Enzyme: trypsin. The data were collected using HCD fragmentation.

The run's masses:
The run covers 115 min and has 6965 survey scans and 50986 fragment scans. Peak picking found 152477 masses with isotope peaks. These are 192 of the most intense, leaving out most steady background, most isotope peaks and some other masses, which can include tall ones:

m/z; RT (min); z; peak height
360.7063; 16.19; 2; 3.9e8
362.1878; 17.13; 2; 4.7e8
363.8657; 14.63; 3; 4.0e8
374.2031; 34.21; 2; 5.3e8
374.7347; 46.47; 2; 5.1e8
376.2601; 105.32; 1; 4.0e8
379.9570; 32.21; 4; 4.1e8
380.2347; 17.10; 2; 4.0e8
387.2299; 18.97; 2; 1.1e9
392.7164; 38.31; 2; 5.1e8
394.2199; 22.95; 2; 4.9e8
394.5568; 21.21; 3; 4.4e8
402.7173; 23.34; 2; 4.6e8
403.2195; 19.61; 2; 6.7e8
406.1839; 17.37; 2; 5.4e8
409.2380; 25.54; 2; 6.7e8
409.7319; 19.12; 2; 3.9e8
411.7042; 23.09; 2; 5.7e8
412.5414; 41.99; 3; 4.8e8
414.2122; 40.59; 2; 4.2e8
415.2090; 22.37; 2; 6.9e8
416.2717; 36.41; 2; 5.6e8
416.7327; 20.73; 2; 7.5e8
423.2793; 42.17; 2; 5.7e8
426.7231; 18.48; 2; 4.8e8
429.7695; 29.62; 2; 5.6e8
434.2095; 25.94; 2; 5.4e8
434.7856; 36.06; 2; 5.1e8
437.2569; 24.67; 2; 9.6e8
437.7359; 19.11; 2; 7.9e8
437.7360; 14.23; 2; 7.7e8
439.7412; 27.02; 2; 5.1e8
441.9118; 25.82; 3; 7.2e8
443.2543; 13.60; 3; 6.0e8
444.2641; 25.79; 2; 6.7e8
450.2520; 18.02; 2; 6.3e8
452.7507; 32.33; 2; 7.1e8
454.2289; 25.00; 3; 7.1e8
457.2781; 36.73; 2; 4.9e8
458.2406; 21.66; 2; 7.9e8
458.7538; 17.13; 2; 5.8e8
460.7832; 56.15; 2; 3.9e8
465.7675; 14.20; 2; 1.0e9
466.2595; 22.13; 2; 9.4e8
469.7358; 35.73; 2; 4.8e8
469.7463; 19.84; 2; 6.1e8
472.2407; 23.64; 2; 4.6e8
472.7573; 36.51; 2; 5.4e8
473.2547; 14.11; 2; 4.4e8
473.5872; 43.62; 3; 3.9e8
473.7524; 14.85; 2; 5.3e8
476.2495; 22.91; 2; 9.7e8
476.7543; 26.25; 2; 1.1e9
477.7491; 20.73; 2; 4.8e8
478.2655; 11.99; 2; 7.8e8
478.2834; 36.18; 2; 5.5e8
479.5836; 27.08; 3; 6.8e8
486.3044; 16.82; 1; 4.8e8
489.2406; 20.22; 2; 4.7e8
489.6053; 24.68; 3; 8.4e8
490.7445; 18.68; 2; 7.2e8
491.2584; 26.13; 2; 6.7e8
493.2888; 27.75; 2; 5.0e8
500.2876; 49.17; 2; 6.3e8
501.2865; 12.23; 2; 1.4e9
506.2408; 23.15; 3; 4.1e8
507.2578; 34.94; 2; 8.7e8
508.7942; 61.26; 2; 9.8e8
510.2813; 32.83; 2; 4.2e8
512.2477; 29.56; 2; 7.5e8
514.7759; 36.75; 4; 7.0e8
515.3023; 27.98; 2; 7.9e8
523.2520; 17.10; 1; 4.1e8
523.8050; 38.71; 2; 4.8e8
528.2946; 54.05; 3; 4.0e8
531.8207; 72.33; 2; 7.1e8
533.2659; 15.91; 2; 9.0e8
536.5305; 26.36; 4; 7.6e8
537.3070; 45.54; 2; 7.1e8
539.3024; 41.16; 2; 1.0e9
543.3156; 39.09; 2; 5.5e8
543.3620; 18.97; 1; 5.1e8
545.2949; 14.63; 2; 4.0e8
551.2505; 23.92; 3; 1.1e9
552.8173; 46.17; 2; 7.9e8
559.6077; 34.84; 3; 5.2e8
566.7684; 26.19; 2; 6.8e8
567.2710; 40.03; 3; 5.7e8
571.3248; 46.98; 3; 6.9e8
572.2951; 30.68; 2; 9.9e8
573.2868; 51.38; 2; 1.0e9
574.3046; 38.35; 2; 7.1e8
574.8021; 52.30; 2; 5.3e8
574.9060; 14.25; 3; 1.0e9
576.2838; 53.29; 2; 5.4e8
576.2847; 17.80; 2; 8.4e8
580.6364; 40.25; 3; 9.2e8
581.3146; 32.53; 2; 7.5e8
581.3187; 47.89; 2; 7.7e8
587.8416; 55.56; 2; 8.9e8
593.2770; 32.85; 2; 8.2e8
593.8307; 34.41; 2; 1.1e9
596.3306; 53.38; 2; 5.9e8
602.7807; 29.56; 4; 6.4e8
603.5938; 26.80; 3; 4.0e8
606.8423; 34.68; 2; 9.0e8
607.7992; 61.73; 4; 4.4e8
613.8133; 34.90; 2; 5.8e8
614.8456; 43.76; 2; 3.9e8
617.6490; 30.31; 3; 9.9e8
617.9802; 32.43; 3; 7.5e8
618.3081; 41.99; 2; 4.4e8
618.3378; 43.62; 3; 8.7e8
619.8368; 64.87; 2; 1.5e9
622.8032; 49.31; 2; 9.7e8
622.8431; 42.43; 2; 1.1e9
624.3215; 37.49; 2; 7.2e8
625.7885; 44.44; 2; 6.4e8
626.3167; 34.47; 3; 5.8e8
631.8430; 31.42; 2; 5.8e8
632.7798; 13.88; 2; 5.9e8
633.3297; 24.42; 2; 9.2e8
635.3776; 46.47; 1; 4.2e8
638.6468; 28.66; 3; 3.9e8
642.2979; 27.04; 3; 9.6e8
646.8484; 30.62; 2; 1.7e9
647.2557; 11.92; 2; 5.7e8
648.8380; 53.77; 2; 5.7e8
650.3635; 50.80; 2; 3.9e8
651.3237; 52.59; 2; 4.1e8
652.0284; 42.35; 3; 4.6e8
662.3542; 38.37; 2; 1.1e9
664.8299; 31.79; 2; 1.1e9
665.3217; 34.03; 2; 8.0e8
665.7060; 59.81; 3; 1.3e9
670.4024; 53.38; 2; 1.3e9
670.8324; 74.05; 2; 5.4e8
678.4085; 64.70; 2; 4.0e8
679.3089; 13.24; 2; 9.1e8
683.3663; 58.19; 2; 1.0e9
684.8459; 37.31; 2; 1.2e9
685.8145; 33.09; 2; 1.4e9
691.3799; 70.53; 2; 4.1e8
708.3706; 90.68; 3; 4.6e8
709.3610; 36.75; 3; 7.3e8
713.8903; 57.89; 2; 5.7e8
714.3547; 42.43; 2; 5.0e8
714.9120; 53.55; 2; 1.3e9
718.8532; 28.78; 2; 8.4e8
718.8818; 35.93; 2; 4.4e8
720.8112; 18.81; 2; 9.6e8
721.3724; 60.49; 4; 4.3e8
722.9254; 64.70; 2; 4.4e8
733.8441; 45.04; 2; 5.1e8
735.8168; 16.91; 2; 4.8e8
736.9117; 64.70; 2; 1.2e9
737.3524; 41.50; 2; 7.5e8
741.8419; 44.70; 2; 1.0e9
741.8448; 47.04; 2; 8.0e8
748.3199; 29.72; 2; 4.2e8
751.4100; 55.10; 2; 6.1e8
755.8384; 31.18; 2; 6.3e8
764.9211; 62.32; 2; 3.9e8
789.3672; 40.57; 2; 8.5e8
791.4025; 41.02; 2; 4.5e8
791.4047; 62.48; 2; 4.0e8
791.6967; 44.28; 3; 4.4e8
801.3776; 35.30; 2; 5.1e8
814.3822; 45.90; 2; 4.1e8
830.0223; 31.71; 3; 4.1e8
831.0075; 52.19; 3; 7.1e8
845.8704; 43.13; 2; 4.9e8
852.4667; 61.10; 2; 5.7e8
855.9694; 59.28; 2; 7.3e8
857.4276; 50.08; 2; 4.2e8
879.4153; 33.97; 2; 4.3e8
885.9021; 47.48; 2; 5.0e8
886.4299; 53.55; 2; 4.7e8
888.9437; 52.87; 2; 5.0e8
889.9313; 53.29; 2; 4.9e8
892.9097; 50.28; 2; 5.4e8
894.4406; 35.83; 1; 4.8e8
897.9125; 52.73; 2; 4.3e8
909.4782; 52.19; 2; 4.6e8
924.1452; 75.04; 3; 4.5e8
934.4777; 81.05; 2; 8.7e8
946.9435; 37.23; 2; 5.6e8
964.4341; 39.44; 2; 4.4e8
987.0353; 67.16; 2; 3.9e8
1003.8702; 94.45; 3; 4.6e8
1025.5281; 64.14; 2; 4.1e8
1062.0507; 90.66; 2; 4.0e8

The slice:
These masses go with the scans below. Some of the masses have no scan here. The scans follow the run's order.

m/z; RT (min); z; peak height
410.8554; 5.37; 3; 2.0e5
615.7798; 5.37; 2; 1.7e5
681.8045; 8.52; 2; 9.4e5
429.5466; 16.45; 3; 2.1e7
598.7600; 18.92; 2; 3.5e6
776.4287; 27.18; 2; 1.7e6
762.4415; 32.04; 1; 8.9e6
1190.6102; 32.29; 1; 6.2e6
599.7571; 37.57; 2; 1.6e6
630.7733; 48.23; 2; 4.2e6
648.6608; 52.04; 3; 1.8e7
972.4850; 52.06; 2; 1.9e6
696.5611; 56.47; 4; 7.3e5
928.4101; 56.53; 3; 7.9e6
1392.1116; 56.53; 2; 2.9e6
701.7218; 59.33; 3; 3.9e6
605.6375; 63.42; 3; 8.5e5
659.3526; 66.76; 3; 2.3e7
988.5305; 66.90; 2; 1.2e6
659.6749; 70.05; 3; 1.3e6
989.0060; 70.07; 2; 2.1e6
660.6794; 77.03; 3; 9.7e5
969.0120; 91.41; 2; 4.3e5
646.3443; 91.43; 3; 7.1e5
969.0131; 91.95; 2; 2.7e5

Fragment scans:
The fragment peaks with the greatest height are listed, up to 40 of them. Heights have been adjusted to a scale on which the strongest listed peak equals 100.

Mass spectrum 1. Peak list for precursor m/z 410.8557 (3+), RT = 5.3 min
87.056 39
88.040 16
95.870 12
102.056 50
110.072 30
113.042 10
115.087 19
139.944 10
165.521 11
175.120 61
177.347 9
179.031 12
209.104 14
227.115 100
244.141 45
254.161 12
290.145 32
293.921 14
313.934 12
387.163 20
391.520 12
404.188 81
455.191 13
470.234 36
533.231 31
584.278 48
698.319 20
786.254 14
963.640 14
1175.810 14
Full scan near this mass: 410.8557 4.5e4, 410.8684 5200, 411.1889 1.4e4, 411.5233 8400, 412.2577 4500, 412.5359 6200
Assignment: SRPENNENDR
Estimated confidence: near certain
Annotation: N immonium at 87.056, D immonium at 88.040, E immonium at 102.056, y1 at 175.120, b2-NH3 at 227.115, b2 at 244.141, int(RP) at 254.161, y2 at 290.145, y3-NH3 at 387.163, y3 at 404.188, int(PENN) at 455.191, b4 at 470.234, y4 at 533.231, b5 at 584.278, b6 at 698.319

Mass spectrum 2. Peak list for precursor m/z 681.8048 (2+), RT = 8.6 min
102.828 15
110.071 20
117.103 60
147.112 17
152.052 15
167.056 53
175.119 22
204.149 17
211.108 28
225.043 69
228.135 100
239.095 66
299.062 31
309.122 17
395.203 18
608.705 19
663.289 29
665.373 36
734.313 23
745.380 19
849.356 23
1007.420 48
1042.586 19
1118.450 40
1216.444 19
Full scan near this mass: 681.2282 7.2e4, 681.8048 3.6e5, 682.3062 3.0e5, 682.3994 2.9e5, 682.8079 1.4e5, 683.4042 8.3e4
Assignment: VQQSADAEEEEK
Estimated confidence: near certain
Annotation: y1 at 147.112, b2-NH3 at 211.108, b2 at 228.135, y5 at 663.289, y6 at 734.313, y7 at 849.356, y9 at 1007.420, y10-NH3 at 1118.450

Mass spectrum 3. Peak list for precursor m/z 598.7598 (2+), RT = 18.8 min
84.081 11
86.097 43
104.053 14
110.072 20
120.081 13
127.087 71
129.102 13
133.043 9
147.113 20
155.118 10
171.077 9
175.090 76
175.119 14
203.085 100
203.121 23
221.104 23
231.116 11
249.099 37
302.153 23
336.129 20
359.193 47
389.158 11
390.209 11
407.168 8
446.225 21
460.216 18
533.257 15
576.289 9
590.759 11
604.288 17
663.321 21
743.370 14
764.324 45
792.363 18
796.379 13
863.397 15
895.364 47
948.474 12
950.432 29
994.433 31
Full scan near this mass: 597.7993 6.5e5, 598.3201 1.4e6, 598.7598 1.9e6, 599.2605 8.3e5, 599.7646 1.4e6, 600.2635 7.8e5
Assignment: AMVMC[Carbamidomethyl]ASSPDK
Estimated confidence: near certain
Annotation: K-NH3 immonium at 84.081, M immonium at 104.053, y1-H2O at 129.102, C(cam) immonium at 133.043, y1 at 147.113, a2 at 175.090, b2 at 203.085, int(MV-CO) at 203.121, int(MV) at 231.116, b3 at 302.153, y3 at 359.193, y4 at 446.225, y5 at 533.257, y7 at 764.324, y8 at 895.364, y9 at 994.433

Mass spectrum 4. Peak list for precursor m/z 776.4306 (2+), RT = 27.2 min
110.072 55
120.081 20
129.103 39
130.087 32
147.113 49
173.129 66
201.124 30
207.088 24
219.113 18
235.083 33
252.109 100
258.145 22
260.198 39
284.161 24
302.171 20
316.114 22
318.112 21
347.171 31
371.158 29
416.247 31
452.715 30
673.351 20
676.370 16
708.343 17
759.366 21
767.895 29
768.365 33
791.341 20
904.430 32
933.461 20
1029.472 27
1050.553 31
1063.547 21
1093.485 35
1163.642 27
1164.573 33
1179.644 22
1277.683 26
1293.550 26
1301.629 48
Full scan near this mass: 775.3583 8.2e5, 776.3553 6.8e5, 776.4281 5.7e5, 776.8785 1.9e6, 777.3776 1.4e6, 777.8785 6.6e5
Assignment: SITAPRPPTELNQK
Estimated confidence: near certain
Annotation: y1-H2O at 129.103, y1-NH3 at 130.087, y1 at 147.113, a2 at 173.129, b2 at 201.124, y2-NH3 at 258.145, b3-H2O at 284.161, b3 at 302.171, y12²⁺ at 676.370, b10 at 1050.553, b11 at 1163.642, y10 at 1179.644, b12 at 1277.683

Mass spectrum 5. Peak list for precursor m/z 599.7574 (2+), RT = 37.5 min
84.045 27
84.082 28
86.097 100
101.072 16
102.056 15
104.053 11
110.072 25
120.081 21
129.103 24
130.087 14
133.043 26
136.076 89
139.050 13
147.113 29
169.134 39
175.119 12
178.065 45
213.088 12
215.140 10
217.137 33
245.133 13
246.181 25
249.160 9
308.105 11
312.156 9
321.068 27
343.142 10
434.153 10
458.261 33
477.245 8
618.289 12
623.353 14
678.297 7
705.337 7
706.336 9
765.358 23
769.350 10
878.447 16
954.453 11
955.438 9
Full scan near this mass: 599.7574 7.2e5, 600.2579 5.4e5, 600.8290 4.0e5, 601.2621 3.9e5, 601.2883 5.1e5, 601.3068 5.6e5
Assignment: C[Carbamidomethyl]C[Carbamidomethyl]IFC[Carbamidomethyl]PDVK
Estimated confidence: near certain
Annotation: K-NH3 immonium at 84.082, L/I immonium at 86.097, F immonium at 120.081, y1-H2O at 129.103, y1-NH3 at 130.087, a1 at 133.043, y1 at 147.113, y2 at 246.181, int(PDV) at 312.156, b2 at 321.068, b3 at 434.153, y4 at 458.261, y5 at 618.289, y6 at 765.358, y7 at 878.447

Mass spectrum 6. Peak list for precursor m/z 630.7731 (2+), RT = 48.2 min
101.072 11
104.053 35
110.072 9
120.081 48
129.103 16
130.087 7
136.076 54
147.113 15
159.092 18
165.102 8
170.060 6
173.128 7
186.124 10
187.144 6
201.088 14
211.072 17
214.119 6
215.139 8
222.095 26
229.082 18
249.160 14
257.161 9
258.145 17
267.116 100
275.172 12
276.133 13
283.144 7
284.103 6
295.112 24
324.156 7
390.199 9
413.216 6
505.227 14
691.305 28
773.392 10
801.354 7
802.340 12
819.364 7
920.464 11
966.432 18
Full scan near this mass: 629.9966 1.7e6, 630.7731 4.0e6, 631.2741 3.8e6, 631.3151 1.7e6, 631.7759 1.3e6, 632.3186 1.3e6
Assignment: MYFQWDDQK
Estimated confidence: near certain
Annotation: Q immonium at 101.072, M immonium at 104.053, F immonium at 120.081, y1-H2O at 129.103, y1-NH3 at 130.087, Y immonium at 136.076, y1 at 147.113, W immonium at 159.092, y2-H2O at 257.161, y2-NH3 at 258.145, a2 at 267.116, y2 at 275.172, int(FQ) at 276.133, b2 at 295.112, y3 at 390.199, y4 at 505.227, y5 at 691.305, y6-H2O at 801.354, y6-NH3 at 802.340, y6 at 819.364, y7 at 966.432

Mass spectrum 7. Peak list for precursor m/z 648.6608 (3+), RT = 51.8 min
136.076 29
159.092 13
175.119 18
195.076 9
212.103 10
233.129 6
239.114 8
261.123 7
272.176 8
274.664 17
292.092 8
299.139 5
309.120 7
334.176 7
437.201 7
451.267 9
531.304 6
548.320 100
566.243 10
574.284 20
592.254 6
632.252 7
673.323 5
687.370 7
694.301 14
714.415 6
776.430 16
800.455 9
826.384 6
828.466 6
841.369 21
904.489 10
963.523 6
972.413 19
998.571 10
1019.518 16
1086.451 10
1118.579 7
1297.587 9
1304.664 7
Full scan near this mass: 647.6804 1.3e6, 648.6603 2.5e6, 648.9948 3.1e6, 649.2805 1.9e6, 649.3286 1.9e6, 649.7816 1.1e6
Assignment: SGTGVTHWVDGAEVPYLR
Estimated confidence: near certain
Annotation: Y immonium at 136.076, W immonium at 159.092, y1 at 175.119, int(PY-CO) at 233.129, int(TH) at 239.114, int(PY) at 261.123, y4²⁺ at 274.664, y3 at 451.267, y4 at 548.320, y6 at 776.430, b8 at 826.384, y8 at 904.489, y9 at 1019.518, y10 at 1118.579, b13 at 1297.587, y11 at 1304.664
Likely also present: NPNMFQEMMR (2+, m/z 649.28): b2 at 212.103, y3 at 437.201, y4 at 566.243, y5 at 694.301, y6 at 841.369, y7 at 972.413, y8 at 1086.451

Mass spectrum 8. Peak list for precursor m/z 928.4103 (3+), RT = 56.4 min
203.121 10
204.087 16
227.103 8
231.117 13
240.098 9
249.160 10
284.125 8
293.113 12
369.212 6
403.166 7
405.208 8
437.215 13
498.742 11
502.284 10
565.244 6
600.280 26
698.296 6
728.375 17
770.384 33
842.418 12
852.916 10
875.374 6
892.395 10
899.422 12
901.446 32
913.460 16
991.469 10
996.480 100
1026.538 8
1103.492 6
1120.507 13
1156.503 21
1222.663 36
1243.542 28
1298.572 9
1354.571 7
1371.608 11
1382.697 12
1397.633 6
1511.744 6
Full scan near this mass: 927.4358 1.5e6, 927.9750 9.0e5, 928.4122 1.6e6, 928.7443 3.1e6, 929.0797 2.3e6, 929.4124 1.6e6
Assignment: YLQC[Carbamidomethyl]VNNVEYEQSC[Carbamidomethyl]PEGLYFDR
Estimated confidence: near certain
Annotation: int(PE) at 227.103, a2 at 249.160, int(PEG) at 284.125, int(EY) at 293.113, b3 at 405.208, y3 at 437.215, y8²⁺ at 498.742, b4 at 565.244, y4 at 600.280, y6 at 770.384, b7-NH3 at 875.374, b7 at 892.395, y7 at 899.422, b8 at 991.469, y8 at 996.480, b9-NH3 at 1103.492, b9 at 1120.507, y9 at 1156.503, y10 at 1243.542, y11-NH3 at 1354.571, y11 at 1371.608

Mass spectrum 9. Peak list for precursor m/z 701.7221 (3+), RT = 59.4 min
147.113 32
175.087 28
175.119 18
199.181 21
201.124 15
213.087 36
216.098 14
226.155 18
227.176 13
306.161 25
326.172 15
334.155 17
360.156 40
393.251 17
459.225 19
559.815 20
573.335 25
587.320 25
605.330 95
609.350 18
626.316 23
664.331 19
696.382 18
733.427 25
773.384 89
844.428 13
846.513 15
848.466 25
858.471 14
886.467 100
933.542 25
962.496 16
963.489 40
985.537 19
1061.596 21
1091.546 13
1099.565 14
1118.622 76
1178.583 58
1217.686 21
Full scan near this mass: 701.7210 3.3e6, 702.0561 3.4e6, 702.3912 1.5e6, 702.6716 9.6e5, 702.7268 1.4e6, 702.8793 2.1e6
Assignment: KPDIDGFLVGGASLKPDFVK
Estimated confidence: near certain
Annotation: y1 at 147.113, int(SL) at 201.124, int(PD) at 213.087, int(GAS) at 216.098, b2 at 226.155, int(PDI) at 326.172, int(PDF) at 360.156, y3 at 393.251, int(PDFV) at 459.225, y11²⁺ at 559.815, y5-H2O at 587.320, y5 at 605.330, y12²⁺ at 609.350, b6 at 626.316, y6 at 733.427, b7 at 773.384, y7 at 846.513, a8 at 858.471, b8 at 886.467, y8 at 933.542, b9 at 985.537, y10 at 1061.596, y11 at 1118.622, y12 at 1217.686

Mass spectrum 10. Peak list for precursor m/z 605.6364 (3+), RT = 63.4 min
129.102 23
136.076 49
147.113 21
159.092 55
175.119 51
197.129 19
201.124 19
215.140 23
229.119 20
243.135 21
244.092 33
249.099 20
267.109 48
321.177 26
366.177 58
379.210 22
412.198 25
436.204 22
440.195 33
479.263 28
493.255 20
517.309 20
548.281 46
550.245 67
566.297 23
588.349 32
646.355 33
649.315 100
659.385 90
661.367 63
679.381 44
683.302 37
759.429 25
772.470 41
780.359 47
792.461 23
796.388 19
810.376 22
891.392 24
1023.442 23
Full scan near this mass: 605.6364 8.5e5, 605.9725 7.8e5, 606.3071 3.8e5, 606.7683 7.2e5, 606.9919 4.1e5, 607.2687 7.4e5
Assignment: EHVLSLLDQMVNDSSK
Estimated confidence: near certain
Annotation: y1-H2O at 129.102, y1 at 147.113, int(LS) at 201.124, int(LD) at 229.119, int(DQ) at 244.092, b2-H2O at 249.099, b2 at 267.109, y3 at 321.177, b3 at 366.177, y4 at 436.204, b4 at 479.263, b5-H2O at 548.281, y5 at 550.245, b5 at 566.297, y6 at 649.315, b6-H2O at 661.367, b6 at 679.381, y7 at 780.359, b7 at 792.461, y8-NH3 at 891.392, y9 at 1023.442

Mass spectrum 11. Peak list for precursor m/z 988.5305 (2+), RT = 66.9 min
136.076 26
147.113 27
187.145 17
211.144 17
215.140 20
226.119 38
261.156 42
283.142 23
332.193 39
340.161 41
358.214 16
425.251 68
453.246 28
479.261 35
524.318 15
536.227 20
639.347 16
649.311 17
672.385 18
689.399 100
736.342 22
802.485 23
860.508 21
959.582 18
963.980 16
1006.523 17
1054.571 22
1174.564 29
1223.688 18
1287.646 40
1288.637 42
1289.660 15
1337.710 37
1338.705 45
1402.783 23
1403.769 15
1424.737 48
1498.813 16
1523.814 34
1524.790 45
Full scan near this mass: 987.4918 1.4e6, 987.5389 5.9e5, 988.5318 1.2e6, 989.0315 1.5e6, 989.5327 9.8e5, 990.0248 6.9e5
Assignment: GPQGIVSPWHDIPLFANK
Estimated confidence: near certain
Annotation: y1 at 147.113, int(IP) at 211.144, int(PQ) at 226.119, y2 at 261.156, b3 at 283.142, y3 at 332.193, b4 at 340.161, int(PLF) at 358.214, a5 at 425.251, b5 at 453.246, y4 at 479.261, int(PWHD) at 536.227, b7 at 639.347, int(PWHDI) at 649.311, y6 at 689.399, y7 at 802.485, y9 at 1054.571, b11 at 1174.564, b12 at 1287.646, y11 at 1337.710, y11 isotope at 1338.705, y12 at 1424.737, y13 at 1523.814

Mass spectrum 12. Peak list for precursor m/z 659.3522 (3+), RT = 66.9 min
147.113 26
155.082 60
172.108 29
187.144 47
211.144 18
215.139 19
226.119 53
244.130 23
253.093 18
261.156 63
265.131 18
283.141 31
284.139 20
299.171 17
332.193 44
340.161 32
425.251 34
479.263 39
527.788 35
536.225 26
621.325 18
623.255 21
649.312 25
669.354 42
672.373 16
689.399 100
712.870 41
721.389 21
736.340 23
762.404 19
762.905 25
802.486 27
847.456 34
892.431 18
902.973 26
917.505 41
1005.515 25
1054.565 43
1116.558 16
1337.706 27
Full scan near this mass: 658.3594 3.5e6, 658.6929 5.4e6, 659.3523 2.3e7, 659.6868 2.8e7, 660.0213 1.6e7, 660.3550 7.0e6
The same neutral mass as scan 11, at another charge and at about the same time. The peaks in common include scan 11's y1, y2, y3, y4, y6, y7, y9 and y11.
Assignment: GPQGIVSPWHDIPLFANK
Estimated confidence: near certain
Annotation: y1 at 147.113, b2 at 155.082, int(IP) at 211.144, int(PQ) at 226.119, y2-NH3 at 244.130, int(HD) at 253.093, y2 at 261.156, b3-H2O at 265.131, b3 at 283.141, int(PW) at 284.139, int(QGI) at 299.171, y3 at 332.193, b4 at 340.161, y4 at 479.263, y9²⁺ at 527.788, int(PWHD) at 536.225, int(PWHDI) at 649.312, y11²⁺ at 669.354, y6-NH3 at 672.373, y6 at 689.399, y12²⁺ at 712.870, y13²⁺ at 762.404, y13²⁺ isotope at 762.905, y7 at 802.486, y15²⁺ at 847.456, y16-NH3²⁺ at 902.973, y8 at 917.505, y9 at 1054.565, y11 at 1337.706

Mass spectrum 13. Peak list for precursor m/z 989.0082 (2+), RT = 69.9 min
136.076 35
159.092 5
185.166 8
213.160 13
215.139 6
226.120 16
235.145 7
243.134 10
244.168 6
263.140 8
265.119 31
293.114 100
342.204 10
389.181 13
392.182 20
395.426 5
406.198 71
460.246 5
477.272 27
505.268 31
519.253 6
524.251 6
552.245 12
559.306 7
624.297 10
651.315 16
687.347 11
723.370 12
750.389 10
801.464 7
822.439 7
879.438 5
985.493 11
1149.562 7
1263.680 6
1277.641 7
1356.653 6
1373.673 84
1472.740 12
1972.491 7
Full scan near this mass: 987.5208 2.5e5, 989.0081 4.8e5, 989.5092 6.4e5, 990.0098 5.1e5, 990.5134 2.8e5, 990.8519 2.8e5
Assignment: YELVVPQYYVVENFSK
Estimated confidence: near certain
Annotation: Y immonium at 136.076, int(LV-CO) at 185.166, int(LV) at 213.160, int(EL-CO) at 215.139, int(PQ) at 226.120, int(YV-CO) at 235.145, int(EL) at 243.134, int(YV) at 263.140, a2 at 265.119, b2 at 293.114, int(ELV) at 342.204, int(PQY) at 389.181, b3 at 406.198, a4 at 477.272, b4 at 505.268, int(PQYY) at 552.245, y5 at 624.297, int(PQYYV) at 651.315, y11²⁺ at 687.347, y6 at 723.370, y7 at 822.439, y8 at 985.493, y11-NH3 at 1356.653, y11 at 1373.673, y12 at 1472.740

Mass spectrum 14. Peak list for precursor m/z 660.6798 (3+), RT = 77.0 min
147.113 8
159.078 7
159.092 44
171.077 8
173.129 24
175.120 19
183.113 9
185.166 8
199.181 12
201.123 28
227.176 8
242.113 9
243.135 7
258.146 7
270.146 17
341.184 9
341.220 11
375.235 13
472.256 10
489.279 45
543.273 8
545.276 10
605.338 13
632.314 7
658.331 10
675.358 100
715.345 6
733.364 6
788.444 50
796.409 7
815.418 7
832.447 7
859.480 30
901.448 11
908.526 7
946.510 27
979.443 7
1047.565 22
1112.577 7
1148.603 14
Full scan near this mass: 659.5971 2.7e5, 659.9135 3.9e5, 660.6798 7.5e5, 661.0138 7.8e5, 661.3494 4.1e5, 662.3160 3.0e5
Assignment: VTSAWSSLTTSALWNSIR
Estimated confidence: near certain
Annotation: int(SA) at 159.078, W immonium at 159.092, a2 at 173.129, y1 at 175.120, b2-H2O at 183.113, b2 at 201.123, b3-H2O at 270.146, b4-H2O at 341.184, y3 at 375.235, y4-NH3 at 472.256, y4 at 489.279, b5 at 545.276, b6 at 632.314, y5-NH3 at 658.331, y5 at 675.358, y6 at 788.444, y7 at 859.480, y8 at 946.510, y9 at 1047.565, y10 at 1148.603

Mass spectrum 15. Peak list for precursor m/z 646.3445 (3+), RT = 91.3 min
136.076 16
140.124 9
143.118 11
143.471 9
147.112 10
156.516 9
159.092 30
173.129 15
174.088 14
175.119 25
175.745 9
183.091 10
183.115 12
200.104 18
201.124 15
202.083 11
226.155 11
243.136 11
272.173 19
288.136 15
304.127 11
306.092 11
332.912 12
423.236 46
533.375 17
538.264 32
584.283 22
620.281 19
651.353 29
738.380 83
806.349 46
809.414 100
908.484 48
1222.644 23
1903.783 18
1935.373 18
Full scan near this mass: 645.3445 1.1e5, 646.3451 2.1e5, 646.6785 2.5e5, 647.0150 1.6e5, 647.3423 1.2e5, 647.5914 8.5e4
Assignment: NSLTWIGGSIVASLDTFR
Estimated confidence: near certain
Annotation: W immonium at 159.092, int(SL-CO) at 173.129, a2 at 174.088, y1 at 175.119, int(SL-H2O) at 183.115, int(SL) at 201.124, b2 at 202.083, int(TW) at 288.136, y3 at 423.236, y4 at 538.264, b5-H2O at 584.283, y5 at 651.353, y6 at 738.380, y7 at 809.414, y8 at 908.484, y12 at 1222.644

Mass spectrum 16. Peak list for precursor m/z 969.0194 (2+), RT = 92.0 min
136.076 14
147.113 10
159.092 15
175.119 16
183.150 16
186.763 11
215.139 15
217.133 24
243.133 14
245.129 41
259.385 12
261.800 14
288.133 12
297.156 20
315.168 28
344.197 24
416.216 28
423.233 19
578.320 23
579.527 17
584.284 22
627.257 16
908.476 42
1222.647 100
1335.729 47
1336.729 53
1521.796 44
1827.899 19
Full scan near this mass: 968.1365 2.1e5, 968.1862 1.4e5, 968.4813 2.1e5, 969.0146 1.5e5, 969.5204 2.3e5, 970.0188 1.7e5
The same neutral mass as scan 15, at another charge. Shared peaks include scan 15's y1, y3, y8 and y12.
Assignment: NSLTWIGGSIVASLDTFR
Estimated confidence: very likely
Annotation: W immonium at 159.092, y1 at 175.119, int(LT) at 215.139, int(TW) at 288.133, b3-H2O at 297.156, b3 at 315.168, b4 at 416.216, y3 at 423.233, b5-H2O at 584.284, y8 at 908.476, y12 at 1222.647, y13 at 1335.729, y13 isotope at 1336.729, y14 at 1521.796

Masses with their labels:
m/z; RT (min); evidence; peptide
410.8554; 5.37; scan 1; SRPENNENDR
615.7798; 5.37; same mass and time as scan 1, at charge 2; SRPENNENDR
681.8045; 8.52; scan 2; VQQSADAEEEEK
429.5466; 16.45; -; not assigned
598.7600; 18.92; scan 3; AMVMC[Carbamidomethyl]ASSPDK
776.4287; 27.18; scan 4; SITAPRPPTELNQK
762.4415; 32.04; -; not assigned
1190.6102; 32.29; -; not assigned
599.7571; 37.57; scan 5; C[Carbamidomethyl]C[Carbamidomethyl]IFC[Carbamidomethyl]PDVK
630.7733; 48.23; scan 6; MYFQWDDQK
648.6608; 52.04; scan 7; SGTGVTHWVDGAEVPYLR
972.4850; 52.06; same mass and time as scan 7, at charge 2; SGTGVTHWVDGAEVPYLR
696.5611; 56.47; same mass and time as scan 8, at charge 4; YLQC[Carbamidomethyl]VNNVEYEQSC[Carbamidomethyl]PEGLYFDR
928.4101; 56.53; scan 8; YLQC[Carbamidomethyl]VNNVEYEQSC[Carbamidomethyl]PEGLYFDR
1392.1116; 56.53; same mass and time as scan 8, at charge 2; YLQC[Carbamidomethyl]VNNVEYEQSC[Carbamidomethyl]PEGLYFDR
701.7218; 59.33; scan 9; KPDIDGFLVGGASLKPDFVK
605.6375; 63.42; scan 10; EHVLSLLDQMVNDSSK
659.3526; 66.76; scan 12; GPQGIVSPWHDIPLFANK
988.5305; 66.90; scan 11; GPQGIVSPWHDIPLFANK
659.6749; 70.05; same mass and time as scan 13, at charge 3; YELVVPQYYVVENFSK
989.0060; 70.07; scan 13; YELVVPQYYVVENFSK
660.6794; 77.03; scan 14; VTSAWSSLTTSALWNSIR
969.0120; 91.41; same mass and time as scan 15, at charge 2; NSLTWIGGSIVASLDTFR
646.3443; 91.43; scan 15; NSLTWIGGSIVASLDTFR
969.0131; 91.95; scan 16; NSLTWIGGSIVASLDTFR